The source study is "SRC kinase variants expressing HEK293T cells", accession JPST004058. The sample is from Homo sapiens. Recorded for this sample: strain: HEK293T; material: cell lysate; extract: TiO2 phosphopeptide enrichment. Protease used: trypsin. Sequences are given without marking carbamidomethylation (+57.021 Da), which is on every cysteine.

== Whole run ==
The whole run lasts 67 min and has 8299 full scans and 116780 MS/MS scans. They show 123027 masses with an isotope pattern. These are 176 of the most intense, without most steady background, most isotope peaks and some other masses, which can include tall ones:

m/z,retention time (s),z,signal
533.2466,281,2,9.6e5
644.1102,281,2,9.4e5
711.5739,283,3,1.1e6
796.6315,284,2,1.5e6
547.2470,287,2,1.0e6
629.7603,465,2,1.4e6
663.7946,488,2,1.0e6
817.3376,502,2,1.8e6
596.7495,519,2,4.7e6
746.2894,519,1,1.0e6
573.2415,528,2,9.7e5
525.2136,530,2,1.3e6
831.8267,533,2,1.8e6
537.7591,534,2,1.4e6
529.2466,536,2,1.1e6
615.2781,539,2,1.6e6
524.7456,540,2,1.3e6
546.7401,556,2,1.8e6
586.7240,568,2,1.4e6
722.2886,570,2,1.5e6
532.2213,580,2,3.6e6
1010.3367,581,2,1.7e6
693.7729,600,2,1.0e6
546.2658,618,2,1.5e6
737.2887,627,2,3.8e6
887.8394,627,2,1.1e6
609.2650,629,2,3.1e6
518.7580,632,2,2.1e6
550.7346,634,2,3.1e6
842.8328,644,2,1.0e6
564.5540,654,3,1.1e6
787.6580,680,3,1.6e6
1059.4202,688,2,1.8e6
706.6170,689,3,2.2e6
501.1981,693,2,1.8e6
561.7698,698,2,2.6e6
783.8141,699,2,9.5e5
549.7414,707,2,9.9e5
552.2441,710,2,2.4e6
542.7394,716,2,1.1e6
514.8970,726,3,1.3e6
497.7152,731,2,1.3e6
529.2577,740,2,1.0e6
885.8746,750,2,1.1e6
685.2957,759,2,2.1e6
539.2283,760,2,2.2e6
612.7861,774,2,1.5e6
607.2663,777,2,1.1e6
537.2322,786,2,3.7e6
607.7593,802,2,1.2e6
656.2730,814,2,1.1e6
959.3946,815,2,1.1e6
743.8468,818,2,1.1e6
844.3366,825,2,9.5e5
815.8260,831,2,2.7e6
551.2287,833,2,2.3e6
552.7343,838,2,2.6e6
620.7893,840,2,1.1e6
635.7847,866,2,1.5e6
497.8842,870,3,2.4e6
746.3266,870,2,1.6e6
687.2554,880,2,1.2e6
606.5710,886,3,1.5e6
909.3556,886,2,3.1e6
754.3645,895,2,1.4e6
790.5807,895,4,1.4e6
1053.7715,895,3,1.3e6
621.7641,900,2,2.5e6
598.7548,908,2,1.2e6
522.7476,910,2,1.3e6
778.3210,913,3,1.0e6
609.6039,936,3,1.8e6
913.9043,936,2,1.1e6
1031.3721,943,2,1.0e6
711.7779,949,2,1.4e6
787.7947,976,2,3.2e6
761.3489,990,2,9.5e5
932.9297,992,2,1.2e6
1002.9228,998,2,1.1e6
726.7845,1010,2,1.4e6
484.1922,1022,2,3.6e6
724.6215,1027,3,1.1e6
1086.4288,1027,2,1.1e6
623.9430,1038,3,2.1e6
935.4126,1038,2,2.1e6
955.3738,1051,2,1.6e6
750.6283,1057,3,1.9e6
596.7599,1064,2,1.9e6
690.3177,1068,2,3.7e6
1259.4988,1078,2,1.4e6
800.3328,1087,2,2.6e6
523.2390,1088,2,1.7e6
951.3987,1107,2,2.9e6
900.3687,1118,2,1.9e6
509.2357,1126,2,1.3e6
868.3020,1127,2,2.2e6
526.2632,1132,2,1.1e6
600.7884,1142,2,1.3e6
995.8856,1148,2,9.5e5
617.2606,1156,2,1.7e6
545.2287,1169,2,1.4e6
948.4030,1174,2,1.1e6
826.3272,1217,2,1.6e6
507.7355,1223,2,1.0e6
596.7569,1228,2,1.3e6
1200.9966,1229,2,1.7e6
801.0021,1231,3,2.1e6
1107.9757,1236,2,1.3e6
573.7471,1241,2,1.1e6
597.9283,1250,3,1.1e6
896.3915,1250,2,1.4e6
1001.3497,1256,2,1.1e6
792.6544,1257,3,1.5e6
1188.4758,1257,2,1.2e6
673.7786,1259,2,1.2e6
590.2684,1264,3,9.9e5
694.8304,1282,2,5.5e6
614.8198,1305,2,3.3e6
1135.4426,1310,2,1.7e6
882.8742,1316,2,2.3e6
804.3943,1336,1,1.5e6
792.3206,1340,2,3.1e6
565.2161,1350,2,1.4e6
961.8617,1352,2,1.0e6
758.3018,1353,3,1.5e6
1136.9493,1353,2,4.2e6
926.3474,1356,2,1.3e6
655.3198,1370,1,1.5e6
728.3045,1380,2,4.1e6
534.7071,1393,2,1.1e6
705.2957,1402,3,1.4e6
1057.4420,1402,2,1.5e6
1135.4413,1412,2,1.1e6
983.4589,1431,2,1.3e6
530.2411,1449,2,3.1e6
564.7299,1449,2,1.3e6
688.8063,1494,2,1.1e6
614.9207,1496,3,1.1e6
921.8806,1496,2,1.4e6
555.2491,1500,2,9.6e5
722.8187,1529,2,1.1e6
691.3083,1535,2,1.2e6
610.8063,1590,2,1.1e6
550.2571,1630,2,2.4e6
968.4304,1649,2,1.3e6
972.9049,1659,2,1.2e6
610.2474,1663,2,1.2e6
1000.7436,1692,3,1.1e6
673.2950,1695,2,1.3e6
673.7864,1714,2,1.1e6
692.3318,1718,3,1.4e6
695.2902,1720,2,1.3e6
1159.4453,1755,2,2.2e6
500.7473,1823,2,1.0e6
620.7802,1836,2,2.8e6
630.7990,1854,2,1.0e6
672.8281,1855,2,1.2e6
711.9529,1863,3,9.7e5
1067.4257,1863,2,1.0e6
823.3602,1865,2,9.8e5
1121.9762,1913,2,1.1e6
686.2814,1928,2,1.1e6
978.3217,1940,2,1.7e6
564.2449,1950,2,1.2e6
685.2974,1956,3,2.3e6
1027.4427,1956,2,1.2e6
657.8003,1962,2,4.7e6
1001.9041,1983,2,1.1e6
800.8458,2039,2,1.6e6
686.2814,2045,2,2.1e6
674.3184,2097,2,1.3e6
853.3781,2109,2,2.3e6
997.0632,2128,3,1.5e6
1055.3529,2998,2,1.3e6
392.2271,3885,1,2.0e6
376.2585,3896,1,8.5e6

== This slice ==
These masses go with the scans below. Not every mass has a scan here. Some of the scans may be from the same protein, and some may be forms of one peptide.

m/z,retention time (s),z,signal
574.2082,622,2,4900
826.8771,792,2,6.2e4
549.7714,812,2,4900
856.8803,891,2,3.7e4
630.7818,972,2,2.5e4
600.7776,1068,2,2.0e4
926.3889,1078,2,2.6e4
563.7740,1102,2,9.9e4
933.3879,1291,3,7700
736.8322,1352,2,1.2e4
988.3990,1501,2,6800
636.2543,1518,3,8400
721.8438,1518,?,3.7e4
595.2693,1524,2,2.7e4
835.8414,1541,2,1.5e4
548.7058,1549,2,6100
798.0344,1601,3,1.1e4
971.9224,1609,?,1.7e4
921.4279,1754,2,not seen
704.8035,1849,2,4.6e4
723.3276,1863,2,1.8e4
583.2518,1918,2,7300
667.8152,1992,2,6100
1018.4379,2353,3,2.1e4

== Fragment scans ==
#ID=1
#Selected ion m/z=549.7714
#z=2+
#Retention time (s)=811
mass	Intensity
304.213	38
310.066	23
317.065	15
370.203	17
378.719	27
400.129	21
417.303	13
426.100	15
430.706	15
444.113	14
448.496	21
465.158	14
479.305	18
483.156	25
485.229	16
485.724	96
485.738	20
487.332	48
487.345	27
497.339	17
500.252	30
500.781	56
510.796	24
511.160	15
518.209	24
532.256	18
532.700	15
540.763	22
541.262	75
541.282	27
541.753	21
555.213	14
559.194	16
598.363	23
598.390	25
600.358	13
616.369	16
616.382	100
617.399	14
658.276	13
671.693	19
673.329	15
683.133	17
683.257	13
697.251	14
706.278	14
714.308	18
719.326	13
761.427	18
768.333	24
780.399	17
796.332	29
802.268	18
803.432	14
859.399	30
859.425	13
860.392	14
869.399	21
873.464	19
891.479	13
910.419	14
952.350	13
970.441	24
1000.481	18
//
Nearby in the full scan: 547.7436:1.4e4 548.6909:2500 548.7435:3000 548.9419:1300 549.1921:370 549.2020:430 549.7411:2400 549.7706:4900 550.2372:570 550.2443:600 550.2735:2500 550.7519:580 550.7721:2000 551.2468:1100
Potential peptides:
  [Gln->pyro-Glu]-QKY[Phospho]EALRK - secure, 98%
Protein: Spliceosome-associated protein CWC27 homolog (CWC27, Q6UX04)
Assignments:
487.332,y4
616.382,y5
859.399,y6
483.156,b3
683.257,b5
796.332,b6
598.363,y5-H2O
485.738,y7-NH3^2
465.158,b3-H2O
768.333,a6
500.781,prec-H3PO4^2
540.763,prec-H2O^2
541.262,prec-NH3^2
444.113,int Y[Phospho]EA

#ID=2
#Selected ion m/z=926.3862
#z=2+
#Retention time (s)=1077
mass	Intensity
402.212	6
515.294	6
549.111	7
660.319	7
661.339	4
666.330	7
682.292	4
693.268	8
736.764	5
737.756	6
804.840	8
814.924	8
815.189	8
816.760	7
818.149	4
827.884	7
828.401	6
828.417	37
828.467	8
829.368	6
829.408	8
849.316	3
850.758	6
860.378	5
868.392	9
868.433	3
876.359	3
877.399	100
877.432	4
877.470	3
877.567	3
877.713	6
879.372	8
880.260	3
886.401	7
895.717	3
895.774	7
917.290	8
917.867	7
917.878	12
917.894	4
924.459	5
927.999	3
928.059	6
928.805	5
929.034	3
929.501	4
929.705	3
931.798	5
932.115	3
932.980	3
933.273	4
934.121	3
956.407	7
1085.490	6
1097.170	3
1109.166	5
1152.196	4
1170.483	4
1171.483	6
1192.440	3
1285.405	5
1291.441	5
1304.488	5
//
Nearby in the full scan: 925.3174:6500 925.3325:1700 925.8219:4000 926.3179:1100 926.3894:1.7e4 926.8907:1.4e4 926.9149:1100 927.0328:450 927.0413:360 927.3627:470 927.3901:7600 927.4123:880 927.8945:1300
Potential peptides:
  SSARLS[Phospho]QS[Phospho]SQDSSPVR - uncertain, 45%
  SSARLS[Phospho]QSSQDSS[Phospho]PVR - outside chance, 15%
  SSARLS[Phospho]QSS[Phospho]QDSSPVR - outside chance, 10%
  SSARLS[Phospho]QSSQDS[Phospho]SPVR - outside chance, 5%
  another sequence or form - outside chance, 25%
The doubt is over which residue is modified.
Protein: Histone acetyltransferase KAT7 (KAT7, O95251), if the peptide is right
Assignments (best match):
1170.483,y10
402.212,b4
515.294,b5
682.292,b6
1192.440,b10
879.372,b8-H3PO4
877.399,prec-H3PO4^2
917.867,prec-NH3^2

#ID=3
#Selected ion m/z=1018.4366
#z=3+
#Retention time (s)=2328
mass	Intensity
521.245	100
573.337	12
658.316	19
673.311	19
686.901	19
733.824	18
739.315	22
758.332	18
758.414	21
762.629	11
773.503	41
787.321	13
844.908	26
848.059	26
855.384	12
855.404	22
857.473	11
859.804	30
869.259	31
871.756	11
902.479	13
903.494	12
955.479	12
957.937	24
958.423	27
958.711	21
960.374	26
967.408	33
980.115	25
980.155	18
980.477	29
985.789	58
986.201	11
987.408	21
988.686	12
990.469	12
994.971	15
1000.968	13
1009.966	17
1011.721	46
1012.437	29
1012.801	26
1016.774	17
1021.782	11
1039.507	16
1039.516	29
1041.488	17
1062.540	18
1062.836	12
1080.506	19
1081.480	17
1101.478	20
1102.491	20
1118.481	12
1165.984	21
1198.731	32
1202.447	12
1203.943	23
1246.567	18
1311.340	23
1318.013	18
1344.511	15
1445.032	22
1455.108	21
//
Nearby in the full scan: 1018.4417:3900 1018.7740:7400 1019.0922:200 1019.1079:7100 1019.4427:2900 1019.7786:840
Potential peptides: unidentified

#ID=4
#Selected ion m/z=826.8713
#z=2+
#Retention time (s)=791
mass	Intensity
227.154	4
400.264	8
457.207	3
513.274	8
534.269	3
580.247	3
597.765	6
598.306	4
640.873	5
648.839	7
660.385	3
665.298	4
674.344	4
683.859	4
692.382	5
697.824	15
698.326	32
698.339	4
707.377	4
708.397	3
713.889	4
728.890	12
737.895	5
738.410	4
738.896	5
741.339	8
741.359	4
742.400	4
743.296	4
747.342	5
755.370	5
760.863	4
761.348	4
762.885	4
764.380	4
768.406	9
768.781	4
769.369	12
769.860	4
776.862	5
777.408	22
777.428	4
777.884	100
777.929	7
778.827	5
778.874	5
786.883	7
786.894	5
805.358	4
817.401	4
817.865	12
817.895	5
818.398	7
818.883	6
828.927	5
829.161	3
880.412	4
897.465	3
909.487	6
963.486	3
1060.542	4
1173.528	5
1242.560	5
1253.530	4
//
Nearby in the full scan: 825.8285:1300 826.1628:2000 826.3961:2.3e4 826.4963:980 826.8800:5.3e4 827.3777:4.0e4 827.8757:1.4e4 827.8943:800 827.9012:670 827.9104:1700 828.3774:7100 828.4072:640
Potential peptides:
  RRS[Phospho]PS[Phospho]PTPTPGPSR - uncertain, 50%
  RRS[Phospho]PSPTPT[Phospho]PGPSR - outside chance, 20%
  RRS[Phospho]PSPT[Phospho]PTPGPSR - outside chance, 10%
  another sequence or form - outside chance, 20%
The doubt is over which residue is modified.
Protein: Histone H3-like centromeric protein A (CENPA, P49450), if the peptide is right
Assignments (best match):
513.274,y5
909.487,y9
1173.528,y11
1242.560,y12-H3PO4
777.884,prec-H3PO4^2
817.865,prec-H2O^2

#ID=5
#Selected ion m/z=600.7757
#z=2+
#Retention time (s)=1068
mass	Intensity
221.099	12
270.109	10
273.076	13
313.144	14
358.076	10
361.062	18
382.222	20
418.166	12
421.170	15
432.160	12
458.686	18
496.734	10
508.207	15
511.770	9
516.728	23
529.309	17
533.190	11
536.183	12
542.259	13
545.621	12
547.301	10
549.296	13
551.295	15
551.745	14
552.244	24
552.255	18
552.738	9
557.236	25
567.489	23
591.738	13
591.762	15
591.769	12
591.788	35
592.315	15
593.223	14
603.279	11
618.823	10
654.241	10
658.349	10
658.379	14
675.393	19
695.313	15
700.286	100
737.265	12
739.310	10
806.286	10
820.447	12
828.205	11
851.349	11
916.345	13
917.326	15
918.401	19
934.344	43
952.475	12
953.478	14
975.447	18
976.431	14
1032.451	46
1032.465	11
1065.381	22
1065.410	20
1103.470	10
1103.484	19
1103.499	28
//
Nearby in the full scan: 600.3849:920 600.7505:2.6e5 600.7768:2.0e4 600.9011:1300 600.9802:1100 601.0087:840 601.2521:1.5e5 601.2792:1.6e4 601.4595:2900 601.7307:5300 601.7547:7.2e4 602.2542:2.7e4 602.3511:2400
Potential peptides:
  PAGGY[Phospho]QTITGR - secure, 98%
Protein: E3 ubiquitin-protein ligase Praja-2 (PJA2, O43164)
Assignments:
918.401,y7
975.447,y8
1032.451,y9
516.728,y9^2
1103.484,y10
552.244,y10^2
654.241,b6
529.309,y5-H2O
658.349,y6-NH3
508.207,y9-NH3^2
737.265,b7-H2O
851.349,b8-NH3
591.769,prec-H2O^2

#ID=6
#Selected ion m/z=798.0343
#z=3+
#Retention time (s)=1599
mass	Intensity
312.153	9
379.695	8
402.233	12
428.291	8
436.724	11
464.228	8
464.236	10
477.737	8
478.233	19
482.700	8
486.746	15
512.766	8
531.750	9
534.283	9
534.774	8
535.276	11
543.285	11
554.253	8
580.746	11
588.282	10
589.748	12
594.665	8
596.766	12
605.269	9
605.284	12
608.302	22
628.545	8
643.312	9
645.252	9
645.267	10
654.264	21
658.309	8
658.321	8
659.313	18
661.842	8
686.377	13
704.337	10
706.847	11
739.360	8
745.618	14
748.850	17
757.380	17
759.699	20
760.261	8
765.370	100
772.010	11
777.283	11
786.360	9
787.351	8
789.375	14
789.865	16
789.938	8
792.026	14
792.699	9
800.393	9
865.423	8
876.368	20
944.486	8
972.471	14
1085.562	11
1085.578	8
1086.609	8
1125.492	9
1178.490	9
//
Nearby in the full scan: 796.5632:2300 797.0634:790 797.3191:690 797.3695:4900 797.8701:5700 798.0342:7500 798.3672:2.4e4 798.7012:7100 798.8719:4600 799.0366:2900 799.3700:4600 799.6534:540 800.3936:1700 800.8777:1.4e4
Potential peptides:
  RLDSDAVNTIESQSVS[Phospho]PDHNK - favoured, 80%
  RLDSDAVNTIESQS[Phospho]VSPDHNK - outside chance, 5%
The doubt is over which residue is modified.
Protein: tRNA dimethylallyltransferase (TRIT1, Q9H3H1)
Assignments (best match):
777.283,y6
876.368,y7
1178.490,y10
589.748,y10^2
654.264,y11^2
658.321,b6
757.380,b7
972.471,b9
486.746,b9^2
1085.562,b10
543.285,b10^2
760.261,y6-NH3
865.423,y8-H3PO4
580.746,y10-H2O^2
605.284,y11-H3PO4^2
645.267,y11-H2O^2
739.360,b7-H2O
477.737,b9-H2O^2
478.233,b9-NH3^2
534.283,b10-H2O^2
534.774,b10-NH3^2
706.847,b13-NH3^2
944.486,a9
765.370,prec-H3PO4^3
792.026,prec-H2O^3
535.276,b10-NH3^2 iso1

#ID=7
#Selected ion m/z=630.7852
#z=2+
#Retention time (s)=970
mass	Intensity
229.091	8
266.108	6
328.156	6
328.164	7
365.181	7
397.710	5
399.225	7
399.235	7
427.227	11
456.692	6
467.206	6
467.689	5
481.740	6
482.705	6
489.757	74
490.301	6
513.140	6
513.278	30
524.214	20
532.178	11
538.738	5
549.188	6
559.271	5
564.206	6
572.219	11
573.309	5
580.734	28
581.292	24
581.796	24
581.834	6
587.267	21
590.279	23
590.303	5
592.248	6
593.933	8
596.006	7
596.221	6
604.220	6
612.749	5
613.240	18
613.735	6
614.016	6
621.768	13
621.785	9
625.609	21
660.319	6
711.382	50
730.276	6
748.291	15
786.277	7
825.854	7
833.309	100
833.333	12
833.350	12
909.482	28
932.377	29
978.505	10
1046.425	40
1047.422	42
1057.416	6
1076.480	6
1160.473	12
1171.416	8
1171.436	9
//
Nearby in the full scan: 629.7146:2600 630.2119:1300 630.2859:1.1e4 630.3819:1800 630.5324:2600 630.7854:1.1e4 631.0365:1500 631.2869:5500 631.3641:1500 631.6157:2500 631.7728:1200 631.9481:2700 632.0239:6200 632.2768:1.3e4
Potential peptides:
  SPS[Phospho]PTPTPGPSR - probable, 85%
  another sequence or form - outside chance, 15%
Protein: Histone H3-like centromeric protein A (CENPA, P49450)
Assignments:
513.278,y5
711.382,y7
909.482,y9
1076.480,y10
538.738,y10^2
587.267,y11^2
748.291,b7
397.710,y8-H2O^2
978.505,y10-H3PO4
489.757,y10-H3PO4^2
532.178,b5-H2O
730.276,b7-H2O
581.796,prec-H3PO4^2
621.785,prec-H2O^2

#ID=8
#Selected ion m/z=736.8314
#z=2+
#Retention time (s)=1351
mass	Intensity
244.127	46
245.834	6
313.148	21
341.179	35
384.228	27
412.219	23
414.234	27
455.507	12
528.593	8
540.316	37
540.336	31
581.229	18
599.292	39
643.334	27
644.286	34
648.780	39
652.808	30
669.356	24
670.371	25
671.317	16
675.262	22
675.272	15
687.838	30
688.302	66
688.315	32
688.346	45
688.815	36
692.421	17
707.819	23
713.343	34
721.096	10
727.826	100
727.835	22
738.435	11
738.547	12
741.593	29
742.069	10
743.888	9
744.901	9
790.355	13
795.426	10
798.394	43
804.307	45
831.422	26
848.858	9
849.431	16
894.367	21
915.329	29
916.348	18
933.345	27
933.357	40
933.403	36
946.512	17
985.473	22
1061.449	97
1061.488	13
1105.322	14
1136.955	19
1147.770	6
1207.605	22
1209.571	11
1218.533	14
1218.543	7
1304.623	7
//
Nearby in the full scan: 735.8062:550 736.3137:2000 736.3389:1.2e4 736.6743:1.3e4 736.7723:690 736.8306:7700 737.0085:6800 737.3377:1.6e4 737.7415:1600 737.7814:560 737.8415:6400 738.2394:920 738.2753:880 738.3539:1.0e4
Potential peptides:
  PASGVKEEWY[Phospho]AR - secure, 99%
Protein: General transcription factor II-I (GTF2I, P78347)
Assignments:
675.262,y4
804.307,y5
933.345,y6
1061.449,y7
688.302,y11^2
313.148,b4
412.219,b5
540.316,b6
669.356,b7
798.394,b8
915.329,y6-H2O
644.286,y10-NH3^2
687.838,prec-H3PO4^2
727.826,prec-H2O^2
244.127,int SGV
414.234,int GVKE
688.346,prec-H3PO4^2 iso1

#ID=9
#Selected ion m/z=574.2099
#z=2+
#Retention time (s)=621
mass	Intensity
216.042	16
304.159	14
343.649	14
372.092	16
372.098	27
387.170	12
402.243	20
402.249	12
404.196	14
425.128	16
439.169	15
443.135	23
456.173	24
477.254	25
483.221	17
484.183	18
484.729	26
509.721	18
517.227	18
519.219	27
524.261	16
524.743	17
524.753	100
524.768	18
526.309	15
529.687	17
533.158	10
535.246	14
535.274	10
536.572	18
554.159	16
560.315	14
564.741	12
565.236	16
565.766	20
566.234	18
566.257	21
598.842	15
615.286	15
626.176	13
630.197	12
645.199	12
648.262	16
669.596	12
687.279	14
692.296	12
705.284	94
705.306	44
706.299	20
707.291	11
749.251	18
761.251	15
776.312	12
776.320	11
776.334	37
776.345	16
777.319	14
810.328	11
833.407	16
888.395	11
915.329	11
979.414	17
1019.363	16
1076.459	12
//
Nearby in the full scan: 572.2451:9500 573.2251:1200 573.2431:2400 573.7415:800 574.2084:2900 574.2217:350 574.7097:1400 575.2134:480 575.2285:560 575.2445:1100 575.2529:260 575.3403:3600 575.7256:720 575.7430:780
Potential peptides:
  AGY[Phospho]AGEDCPK - secure, 99%
Protein: Actin-like protein 6A (ACTL6A, O96019) (or a close relative)
Assignments:
404.196,y3
519.219,y4
648.262,y5
705.284,y6
776.320,y7
1019.363,y8
372.098,b3
443.135,b4
387.170,y3-NH3
687.279,y6-H2O
529.687,y9-H2O^2
425.128,b4-H2O
372.092,int GY[Phospho]A
216.042,immonium Y(ph)

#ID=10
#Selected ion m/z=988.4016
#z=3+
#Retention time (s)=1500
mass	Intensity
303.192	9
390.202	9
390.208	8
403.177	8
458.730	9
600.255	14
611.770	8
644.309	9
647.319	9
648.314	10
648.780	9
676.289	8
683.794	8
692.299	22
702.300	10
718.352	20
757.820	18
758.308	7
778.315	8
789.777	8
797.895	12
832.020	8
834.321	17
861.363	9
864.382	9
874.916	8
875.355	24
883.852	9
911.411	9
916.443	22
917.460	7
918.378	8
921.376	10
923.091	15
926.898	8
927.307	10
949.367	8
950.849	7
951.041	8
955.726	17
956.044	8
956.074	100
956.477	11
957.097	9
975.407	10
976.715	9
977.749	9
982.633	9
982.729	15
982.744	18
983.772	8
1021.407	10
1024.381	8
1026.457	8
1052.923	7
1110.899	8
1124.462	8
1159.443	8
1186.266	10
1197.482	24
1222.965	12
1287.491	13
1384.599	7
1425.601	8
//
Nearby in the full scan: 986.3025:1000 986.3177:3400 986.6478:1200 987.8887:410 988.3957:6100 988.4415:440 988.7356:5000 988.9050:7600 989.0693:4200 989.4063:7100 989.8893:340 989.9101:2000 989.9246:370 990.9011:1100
Potential peptides:
  AETEEAAHS[Phospho]VSQEMSVNS[Phospho]PTAQESQR - uncertain, 50%
  AETEEAAHSVS[Phospho]QEMSVNS[Phospho]PTAQESQR - outside chance, 30%
  AET[Phospho]EEAAHSVSQEMSVNS[Phospho]PTAQESQR - outside chance, 10%
The doubt is over which residue is modified.
Protein: Zinc finger and BTB domain-containing protein 40 (ZBTB40, Q9NUA8)
Assignments (best match):
390.208,y3
647.319,y5
718.352,y6
916.443,y8
458.730,y8^2
1197.482,y10
648.780,y11^2
692.299,y12^2
757.820,y13^2
702.300,b7
834.321,b15^2
883.852,b16^2
1024.381,b18^2
1222.965,b22^2
1287.491,b23^2
683.794,y12-NH3^2
921.376,y16-NH3^2
611.770,b12-H3PO4^2
676.289,b13-H3PO4^2
875.355,b16-NH3^2
955.726,prec-H3PO4^3
982.729,prec-NH3^3

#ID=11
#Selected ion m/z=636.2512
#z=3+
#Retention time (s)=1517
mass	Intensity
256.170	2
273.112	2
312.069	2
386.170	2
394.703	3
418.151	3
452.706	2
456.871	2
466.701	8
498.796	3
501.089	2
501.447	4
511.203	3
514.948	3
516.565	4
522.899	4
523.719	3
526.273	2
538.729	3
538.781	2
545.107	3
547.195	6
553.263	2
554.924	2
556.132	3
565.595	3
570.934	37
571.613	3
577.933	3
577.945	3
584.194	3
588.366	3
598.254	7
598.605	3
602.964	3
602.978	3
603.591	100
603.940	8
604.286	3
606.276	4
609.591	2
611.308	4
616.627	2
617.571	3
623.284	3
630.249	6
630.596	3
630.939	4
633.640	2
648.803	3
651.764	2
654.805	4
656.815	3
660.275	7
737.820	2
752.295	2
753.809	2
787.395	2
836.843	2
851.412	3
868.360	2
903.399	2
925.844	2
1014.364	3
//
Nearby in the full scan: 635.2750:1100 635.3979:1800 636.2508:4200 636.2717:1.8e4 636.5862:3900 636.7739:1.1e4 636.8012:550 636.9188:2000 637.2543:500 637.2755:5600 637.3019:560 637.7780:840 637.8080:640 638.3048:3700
Potential peptides: unknown

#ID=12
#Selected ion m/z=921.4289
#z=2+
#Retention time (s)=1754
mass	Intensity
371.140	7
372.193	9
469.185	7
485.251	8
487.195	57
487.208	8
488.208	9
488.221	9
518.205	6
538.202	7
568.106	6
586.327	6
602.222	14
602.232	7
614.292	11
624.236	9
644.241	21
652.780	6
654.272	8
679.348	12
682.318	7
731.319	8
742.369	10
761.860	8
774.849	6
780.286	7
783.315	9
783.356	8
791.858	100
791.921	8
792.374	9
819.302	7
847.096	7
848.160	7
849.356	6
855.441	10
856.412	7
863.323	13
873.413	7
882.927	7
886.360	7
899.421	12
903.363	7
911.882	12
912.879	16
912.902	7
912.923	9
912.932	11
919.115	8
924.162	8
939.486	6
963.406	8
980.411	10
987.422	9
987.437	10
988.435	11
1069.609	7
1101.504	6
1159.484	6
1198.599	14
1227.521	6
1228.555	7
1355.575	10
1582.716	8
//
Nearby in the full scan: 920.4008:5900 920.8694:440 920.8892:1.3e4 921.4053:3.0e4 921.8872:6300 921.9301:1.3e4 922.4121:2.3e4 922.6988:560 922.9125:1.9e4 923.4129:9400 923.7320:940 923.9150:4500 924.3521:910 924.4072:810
Potential peptides:
  MKPQEQLTLEPY[Phospho]ER - secure, 99%
Protein: rRNA 2'-O-methyltransferase fibrillarin (FBL, P22087)
Assignments:
644.241,y4
886.360,y6
987.422,y7
1228.555,y9
1582.716,y12
791.858,y12^2
485.251,b4
614.292,b5
742.369,b6
855.441,b7
1198.599,b10
783.356,y12-NH3^2
912.923,prec-NH3^2

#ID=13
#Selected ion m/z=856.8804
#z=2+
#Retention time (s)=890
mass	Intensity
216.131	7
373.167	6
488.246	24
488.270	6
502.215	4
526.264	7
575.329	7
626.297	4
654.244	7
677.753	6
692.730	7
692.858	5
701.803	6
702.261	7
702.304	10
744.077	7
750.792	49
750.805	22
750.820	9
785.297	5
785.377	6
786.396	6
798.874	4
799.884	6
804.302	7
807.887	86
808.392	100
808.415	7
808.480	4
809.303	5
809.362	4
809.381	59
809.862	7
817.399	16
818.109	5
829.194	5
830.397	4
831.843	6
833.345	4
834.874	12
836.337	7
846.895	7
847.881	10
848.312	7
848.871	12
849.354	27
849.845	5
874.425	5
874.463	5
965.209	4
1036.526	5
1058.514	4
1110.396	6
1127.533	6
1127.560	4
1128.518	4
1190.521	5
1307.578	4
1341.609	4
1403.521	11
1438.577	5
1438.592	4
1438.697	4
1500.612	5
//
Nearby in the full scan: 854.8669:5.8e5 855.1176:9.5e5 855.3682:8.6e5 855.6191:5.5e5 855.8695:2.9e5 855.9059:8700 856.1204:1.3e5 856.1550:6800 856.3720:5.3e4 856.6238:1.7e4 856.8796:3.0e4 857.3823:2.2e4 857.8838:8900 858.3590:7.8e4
Potential peptides:
  TEVSETARPSS[Phospho]PDTR - probable, 85%
  another sequence or form - outside chance, 15%
Protein: Zinc finger BED domain-containing protein 4 (ZBED4, O75132)
Assignments:
488.246,y4
874.425,b8
1058.514,b10
692.858,y13-H3PO4^2
1127.533,b11-H3PO4
807.887,prec-H3PO4^2
847.881,prec-H2O^2
808.392,prec-H3PO4^2 iso1

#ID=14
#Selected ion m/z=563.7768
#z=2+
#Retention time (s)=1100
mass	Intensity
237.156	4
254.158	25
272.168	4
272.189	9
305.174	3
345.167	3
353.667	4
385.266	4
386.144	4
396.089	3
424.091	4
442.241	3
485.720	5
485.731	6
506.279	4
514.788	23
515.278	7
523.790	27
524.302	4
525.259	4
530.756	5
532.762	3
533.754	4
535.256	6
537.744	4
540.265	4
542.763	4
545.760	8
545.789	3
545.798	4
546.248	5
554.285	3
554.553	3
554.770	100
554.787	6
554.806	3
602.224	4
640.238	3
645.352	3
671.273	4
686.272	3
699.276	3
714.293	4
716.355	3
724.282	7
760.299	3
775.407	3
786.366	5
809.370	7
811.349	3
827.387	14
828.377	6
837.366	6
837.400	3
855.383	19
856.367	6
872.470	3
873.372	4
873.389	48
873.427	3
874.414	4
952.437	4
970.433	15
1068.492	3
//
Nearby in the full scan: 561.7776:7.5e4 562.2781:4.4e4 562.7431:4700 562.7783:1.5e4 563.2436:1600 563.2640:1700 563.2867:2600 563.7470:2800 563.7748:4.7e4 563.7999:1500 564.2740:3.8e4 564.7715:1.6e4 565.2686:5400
Potential peptides:
  RPSTY[Phospho]GIPR - secure, 99%
Protein: General transcription factor II-I (GTF2I, P78347)
Assignments:
272.168,y2
786.366,y6
873.389,y7
970.433,y8
485.720,y8^2
254.158,b2
442.241,b4
855.383,b7
952.437,b8
856.367,y7-NH3
724.282,b6-H2O
837.366,b7-H2O
514.788,prec-H3PO4^2
554.770,prec-H2O^2
699.276,int PSTY[Phospho]GI

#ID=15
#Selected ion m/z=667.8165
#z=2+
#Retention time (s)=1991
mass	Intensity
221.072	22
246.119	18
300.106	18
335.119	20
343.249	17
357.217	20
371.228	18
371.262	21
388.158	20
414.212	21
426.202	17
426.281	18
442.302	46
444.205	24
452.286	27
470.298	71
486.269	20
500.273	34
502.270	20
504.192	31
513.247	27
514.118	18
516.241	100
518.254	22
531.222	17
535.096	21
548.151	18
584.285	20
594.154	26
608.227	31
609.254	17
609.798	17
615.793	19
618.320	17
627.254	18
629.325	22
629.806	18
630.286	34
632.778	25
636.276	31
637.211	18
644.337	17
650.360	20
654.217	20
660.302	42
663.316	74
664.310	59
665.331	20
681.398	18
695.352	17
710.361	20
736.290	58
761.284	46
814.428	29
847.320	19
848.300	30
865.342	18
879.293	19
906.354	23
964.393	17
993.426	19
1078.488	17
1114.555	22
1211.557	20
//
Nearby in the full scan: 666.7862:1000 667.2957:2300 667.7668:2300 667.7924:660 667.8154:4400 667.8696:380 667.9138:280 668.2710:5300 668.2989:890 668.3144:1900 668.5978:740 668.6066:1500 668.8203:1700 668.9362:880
Potential peptides:
  VSAIVEQSWNDS - secure, 99%
Protein: Ubiquitin-conjugating enzyme E2 B (UBE2B, P63146)
Assignments:
335.119,y3
608.227,y5
736.290,y6
865.342,y7
964.393,y8
371.228,b4
470.298,b5
814.428,b8
1114.555,b10
847.320,y7-H2O
848.300,y7-NH3
452.286,b5-H2O
710.361,b7-NH3
1211.557,b11-H2O
442.302,a5
388.158,int SWN
444.205,int VEQS
531.222,int EQSW

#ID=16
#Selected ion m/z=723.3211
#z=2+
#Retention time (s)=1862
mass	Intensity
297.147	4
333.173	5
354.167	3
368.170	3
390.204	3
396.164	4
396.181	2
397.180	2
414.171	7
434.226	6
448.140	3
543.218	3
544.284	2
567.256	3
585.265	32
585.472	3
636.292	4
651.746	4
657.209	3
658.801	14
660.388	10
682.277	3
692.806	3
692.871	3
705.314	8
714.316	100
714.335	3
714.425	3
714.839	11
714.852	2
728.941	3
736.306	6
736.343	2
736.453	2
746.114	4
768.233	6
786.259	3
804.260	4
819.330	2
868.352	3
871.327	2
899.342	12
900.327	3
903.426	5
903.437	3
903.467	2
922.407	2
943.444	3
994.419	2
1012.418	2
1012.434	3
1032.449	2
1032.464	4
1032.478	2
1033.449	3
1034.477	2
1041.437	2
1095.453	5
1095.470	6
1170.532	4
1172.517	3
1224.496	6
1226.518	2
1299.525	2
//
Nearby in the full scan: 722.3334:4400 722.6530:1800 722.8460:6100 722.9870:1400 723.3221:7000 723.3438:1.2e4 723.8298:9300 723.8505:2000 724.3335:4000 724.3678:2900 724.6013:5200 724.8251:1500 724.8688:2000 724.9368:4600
Potential peptides:
  EFHEY[Phospho]LITEGK - secure, 99%
Protein: tRNA dimethylallyltransferase (TRIT1, Q9H3H1)
Assignments:
333.173,y3
434.226,y4
660.388,y6
903.426,y7
1032.464,y8
585.265,y9^2
658.801,y10^2
414.171,b3
543.218,b4
786.259,b5
899.342,b6
1012.418,b7
1299.525,b10
396.164,b3-H2O
768.233,b5-H2O
994.419,b7-H2O
1095.453,b8-H2O
1224.496,b9-H2O
714.316,prec-H2O^2
657.209,int FHEY[Phospho]

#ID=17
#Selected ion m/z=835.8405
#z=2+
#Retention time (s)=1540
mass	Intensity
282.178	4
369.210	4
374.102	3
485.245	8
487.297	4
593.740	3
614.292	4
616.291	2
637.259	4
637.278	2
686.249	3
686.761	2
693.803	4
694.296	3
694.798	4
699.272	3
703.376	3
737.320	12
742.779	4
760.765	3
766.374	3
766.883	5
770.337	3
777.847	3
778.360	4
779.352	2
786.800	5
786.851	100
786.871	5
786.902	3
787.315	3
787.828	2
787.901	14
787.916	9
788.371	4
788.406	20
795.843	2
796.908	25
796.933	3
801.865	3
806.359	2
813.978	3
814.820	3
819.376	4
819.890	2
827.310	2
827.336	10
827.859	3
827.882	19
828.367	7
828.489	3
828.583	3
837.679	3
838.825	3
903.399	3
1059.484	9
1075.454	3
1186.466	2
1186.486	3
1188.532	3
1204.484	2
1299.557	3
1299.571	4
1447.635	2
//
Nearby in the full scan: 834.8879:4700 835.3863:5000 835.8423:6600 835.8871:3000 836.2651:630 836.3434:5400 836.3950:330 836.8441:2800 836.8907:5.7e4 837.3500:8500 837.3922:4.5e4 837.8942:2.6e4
Potential peptides:
  VSIS[Phospho]EGDDKIEY[Phospho]R - secure, 99%
Protein: rRNA 2'-O-methyltransferase fibrillarin (FBL, P22087)
Assignments:
788.371,y5
903.399,y6
1075.454,y8
1204.484,y9
686.249,y10^2
742.779,y11^2
1186.486,y9-H2O
593.740,y9-H2O^2
637.259,y10-H3PO4^2
693.803,y11-H3PO4^2
737.320,y12-H3PO4^2
282.178,b3-H2O
369.210,b4-H3PO4
786.851,prec-H3PO4^2
827.336,prec-NH3^2

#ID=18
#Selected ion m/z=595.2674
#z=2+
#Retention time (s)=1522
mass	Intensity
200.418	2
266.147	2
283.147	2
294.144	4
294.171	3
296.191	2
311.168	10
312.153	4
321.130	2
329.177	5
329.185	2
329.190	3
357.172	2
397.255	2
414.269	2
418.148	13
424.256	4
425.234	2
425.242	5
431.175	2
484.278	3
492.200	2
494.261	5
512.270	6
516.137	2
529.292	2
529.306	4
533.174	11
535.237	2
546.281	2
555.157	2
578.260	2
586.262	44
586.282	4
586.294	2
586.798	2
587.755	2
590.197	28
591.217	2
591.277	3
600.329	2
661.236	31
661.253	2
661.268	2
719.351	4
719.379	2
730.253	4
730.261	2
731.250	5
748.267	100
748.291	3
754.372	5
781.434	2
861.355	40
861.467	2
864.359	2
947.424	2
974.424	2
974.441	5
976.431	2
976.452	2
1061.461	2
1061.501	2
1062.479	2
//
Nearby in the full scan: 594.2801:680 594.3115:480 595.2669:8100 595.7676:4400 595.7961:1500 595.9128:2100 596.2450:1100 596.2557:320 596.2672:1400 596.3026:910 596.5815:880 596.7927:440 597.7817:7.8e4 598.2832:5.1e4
Potential peptides:
  QSLISAGDY[Phospho]R - secure, 99%
Protein: SWI/SNF-related matrix-associated actin-dependent regulator of chromatin subfamily A member 1 (SMARCA1, P28370)
Assignments:
418.148,y2
533.174,y3
590.197,y4
661.236,y5
748.267,y6
861.355,y7
431.175,y7^2
974.441,y8
1061.461,y9
329.185,b3
529.292,b5
600.329,b6
730.253,y6-H2O
731.250,y6-NH3
311.168,b3-H2O
312.153,b3-NH3
424.256,b4-H2O
425.242,b4-NH3
512.270,b5-NH3
754.372,b8-H2O
546.281,prec-H3PO4^2
586.262,prec-H2O^2

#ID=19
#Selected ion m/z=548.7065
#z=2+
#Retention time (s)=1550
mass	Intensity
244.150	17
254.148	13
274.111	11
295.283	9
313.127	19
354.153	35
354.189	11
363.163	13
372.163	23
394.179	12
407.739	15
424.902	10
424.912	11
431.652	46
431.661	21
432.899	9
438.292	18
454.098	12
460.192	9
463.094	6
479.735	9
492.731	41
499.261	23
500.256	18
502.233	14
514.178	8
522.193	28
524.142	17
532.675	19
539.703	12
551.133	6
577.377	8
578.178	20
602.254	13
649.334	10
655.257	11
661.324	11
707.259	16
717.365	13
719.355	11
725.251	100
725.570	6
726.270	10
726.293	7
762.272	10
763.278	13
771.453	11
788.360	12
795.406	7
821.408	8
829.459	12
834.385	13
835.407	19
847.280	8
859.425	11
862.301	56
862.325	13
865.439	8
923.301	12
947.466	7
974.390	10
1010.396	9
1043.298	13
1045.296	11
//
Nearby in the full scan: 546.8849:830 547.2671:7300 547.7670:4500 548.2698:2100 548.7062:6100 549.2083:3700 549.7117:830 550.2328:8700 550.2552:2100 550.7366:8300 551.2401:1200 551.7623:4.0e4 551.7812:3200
Potential peptides:
  SFHFY[Phospho]CR - secure, 99%
Protein: Zinc finger and BTB domain-containing protein 40 (ZBTB40, Q9NUA8)
Assignments:
578.178,y3
725.251,y4
862.301,y5
431.661,y5^2
372.163,b3
762.272,b5
354.153,b3-H2O
539.703,prec-H2O^2
551.133,int FY[Phospho]C

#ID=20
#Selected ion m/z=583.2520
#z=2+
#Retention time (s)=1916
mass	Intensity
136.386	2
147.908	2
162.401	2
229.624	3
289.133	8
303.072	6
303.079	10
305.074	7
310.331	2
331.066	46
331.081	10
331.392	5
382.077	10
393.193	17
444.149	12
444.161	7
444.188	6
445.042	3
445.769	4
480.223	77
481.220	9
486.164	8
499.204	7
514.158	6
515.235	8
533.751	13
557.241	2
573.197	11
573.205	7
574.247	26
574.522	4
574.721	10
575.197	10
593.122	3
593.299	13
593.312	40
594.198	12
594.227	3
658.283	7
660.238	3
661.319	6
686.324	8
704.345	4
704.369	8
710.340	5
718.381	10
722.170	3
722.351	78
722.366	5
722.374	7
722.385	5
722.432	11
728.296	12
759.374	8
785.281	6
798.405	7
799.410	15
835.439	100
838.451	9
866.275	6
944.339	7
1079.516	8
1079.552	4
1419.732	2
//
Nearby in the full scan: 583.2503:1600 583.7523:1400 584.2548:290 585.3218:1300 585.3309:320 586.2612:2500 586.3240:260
Potential peptides:
  SY[Phospho]LEISSMR - secure, 99%
Protein: General transcription factor II-I (GTF2I, P78347)
Assignments:
393.193,y3
480.223,y4
593.312,y5
722.351,y6
835.439,y7
331.066,b2
444.149,b3
573.197,b4
289.133,y2-NH3
704.345,y6-H2O
303.072,a2
574.247,prec-H2O^2
486.164,int Y[Phospho]LE

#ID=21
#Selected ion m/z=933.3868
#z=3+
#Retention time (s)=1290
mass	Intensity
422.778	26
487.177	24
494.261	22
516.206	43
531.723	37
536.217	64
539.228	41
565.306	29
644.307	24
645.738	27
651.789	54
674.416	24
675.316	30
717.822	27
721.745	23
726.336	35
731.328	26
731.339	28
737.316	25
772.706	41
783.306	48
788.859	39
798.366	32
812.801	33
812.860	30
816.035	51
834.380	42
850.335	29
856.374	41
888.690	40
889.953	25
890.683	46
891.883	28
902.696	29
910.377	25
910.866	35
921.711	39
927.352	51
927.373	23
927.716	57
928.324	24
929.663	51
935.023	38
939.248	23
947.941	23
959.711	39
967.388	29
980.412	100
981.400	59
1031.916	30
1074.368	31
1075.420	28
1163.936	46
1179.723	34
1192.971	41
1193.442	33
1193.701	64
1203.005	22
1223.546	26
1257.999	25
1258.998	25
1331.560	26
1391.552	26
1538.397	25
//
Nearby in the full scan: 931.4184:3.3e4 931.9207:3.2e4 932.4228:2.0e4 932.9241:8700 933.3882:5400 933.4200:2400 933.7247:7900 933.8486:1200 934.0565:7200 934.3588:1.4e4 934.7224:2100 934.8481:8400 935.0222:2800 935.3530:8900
Potential peptides:
  HQEVQDQDPVFQGSDSS[Phospho]GYQSDHK - outside chance, 30%
  HQEVQDQDPVFQGSDS[Phospho]SGYQSDHK - outside chance, 25%
  HQEVQDQDPVFQGSDSSGY[Phospho]QSDHK - outside chance, 20%
  HQEVQDQDPVFQGS[Phospho]DSSGYQSDHK - outside chance, 10%
  another sequence or form - outside chance, 15%
The doubt is over which residue is modified.
Protein: DNA-directed RNA polymerase I subunit RPA43 (POLR1F, Q3B726)
Assignments (best match):
834.380,y7
645.738,y11^2
967.388,y17^2
737.316,b6
980.412,b8
726.336,b12^2
798.366,b14^2
1257.999,b22^2
717.822,b12-NH3^2
927.373,prec-H2O^3
927.716,prec-NH3^3
487.177,int QDQD

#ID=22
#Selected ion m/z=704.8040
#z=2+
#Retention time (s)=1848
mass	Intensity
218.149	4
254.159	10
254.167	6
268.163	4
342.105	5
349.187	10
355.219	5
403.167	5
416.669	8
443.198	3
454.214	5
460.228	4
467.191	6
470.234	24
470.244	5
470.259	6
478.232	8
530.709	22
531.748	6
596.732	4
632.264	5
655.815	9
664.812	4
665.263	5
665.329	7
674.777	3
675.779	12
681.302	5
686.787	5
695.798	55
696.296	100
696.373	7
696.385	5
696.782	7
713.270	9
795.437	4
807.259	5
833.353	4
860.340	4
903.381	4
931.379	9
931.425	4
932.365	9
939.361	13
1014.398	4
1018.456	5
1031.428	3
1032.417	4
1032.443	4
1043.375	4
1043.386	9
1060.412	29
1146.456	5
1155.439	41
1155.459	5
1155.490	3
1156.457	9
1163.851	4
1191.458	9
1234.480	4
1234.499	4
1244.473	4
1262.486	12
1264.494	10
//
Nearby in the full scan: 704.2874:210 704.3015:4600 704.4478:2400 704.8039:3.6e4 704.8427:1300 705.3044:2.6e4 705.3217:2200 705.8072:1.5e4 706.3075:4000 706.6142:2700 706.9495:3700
Potential peptides:
  RPTDY[Phospho]FAEMAK - secure, 99%
Protein: Probable rRNA-processing protein EBP2 (EBNA1BP2, Q99848)
Assignments:
218.149,y2
349.187,y3
478.232,y4
939.361,y7
1155.439,y9
254.159,b2
470.234,b4
713.270,b5
860.340,b6
931.379,b7
1060.412,b8
530.709,b8^2
1191.458,b9
1262.486,b10
460.228,y4-H2O
1234.480,y10-H2O
1043.386,b8-NH3
1244.473,b10-H2O
1032.417,a8
1234.499,a10
655.815,prec-H3PO4^2
695.798,prec-H2O^2
696.296,prec-NH3^2
403.167,int AEMA

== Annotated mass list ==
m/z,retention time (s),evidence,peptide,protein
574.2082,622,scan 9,AGY[Phospho]AGEDCPK,ACTL6A (or a close relative)
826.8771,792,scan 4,RRS[Phospho]PS[Phospho]PTPTPGPSR (uncertain),"CENPA, if the peptide is right"
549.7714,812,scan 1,[Gln->pyro-Glu]-QKY[Phospho]EALRK,CWC27
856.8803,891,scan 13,TEVSETARPSS[Phospho]PDTR,ZBED4
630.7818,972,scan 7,SPS[Phospho]PTPTPGPSR,CENPA
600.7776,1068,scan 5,PAGGY[Phospho]QTITGR,PJA2
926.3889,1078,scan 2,SSARLS[Phospho]QS[Phospho]SQDSSPVR (only a guess),"KAT7, if the peptide is right"
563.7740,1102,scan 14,RPSTY[Phospho]GIPR,GTF2I
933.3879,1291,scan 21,HQEVQDQDPVFQGSDSS[Phospho]GYQSDHK (site uncertain),POLR1F
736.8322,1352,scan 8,PASGVKEEWY[Phospho]AR,GTF2I
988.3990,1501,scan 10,AETEEAAHS[Phospho]VSQEMSVNS[Phospho]PTAQESQR (site uncertain),ZBTB40
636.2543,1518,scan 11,unknown,-
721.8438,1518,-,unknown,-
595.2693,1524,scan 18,QSLISAGDY[Phospho]R,SMARCA1
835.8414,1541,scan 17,VSIS[Phospho]EGDDKIEY[Phospho]R,FBL
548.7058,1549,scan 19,SFHFY[Phospho]CR,ZBTB40
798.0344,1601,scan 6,RLDSDAVNTIESQSVS[Phospho]PDHNK (site uncertain),TRIT1
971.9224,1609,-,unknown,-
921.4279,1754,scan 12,MKPQEQLTLEPY[Phospho]ER,FBL
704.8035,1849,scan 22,RPTDY[Phospho]FAEMAK,EBNA1BP2
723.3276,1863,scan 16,EFHEY[Phospho]LITEGK,TRIT1
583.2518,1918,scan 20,SY[Phospho]LEISSMR,GTF2I
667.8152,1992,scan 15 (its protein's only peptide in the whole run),VSAIVEQSWNDS,UBE2B (rests on one peptide)
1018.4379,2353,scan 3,unknown,-

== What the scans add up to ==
- Scans 6 and 16: 2 peptides of tRNA dimethylallyltransferase (TRIT1, Q9H3H1). These scans cover residues 287-297 and 428-448 of its 467 residues.
- Scans 8, 14 and 20: 3 peptides of General transcription factor II-I (GTF2I, P78347). These scans cover residues 410-418, 451-462 and 919-927 of its 998 residues.
- Scans 10 and 19: 2 peptides of Zinc finger and BTB domain-containing protein 40 (ZBTB40, Q9NUA8). These scans cover residues 173-198 and 744-750 of its 1239 residues.
- Scans 12 and 17: 2 peptides of rRNA 2'-O-methyltransferase fibrillarin (FBL, P22087). These scans cover residues 123-135 and 291-304 of its 321 residues.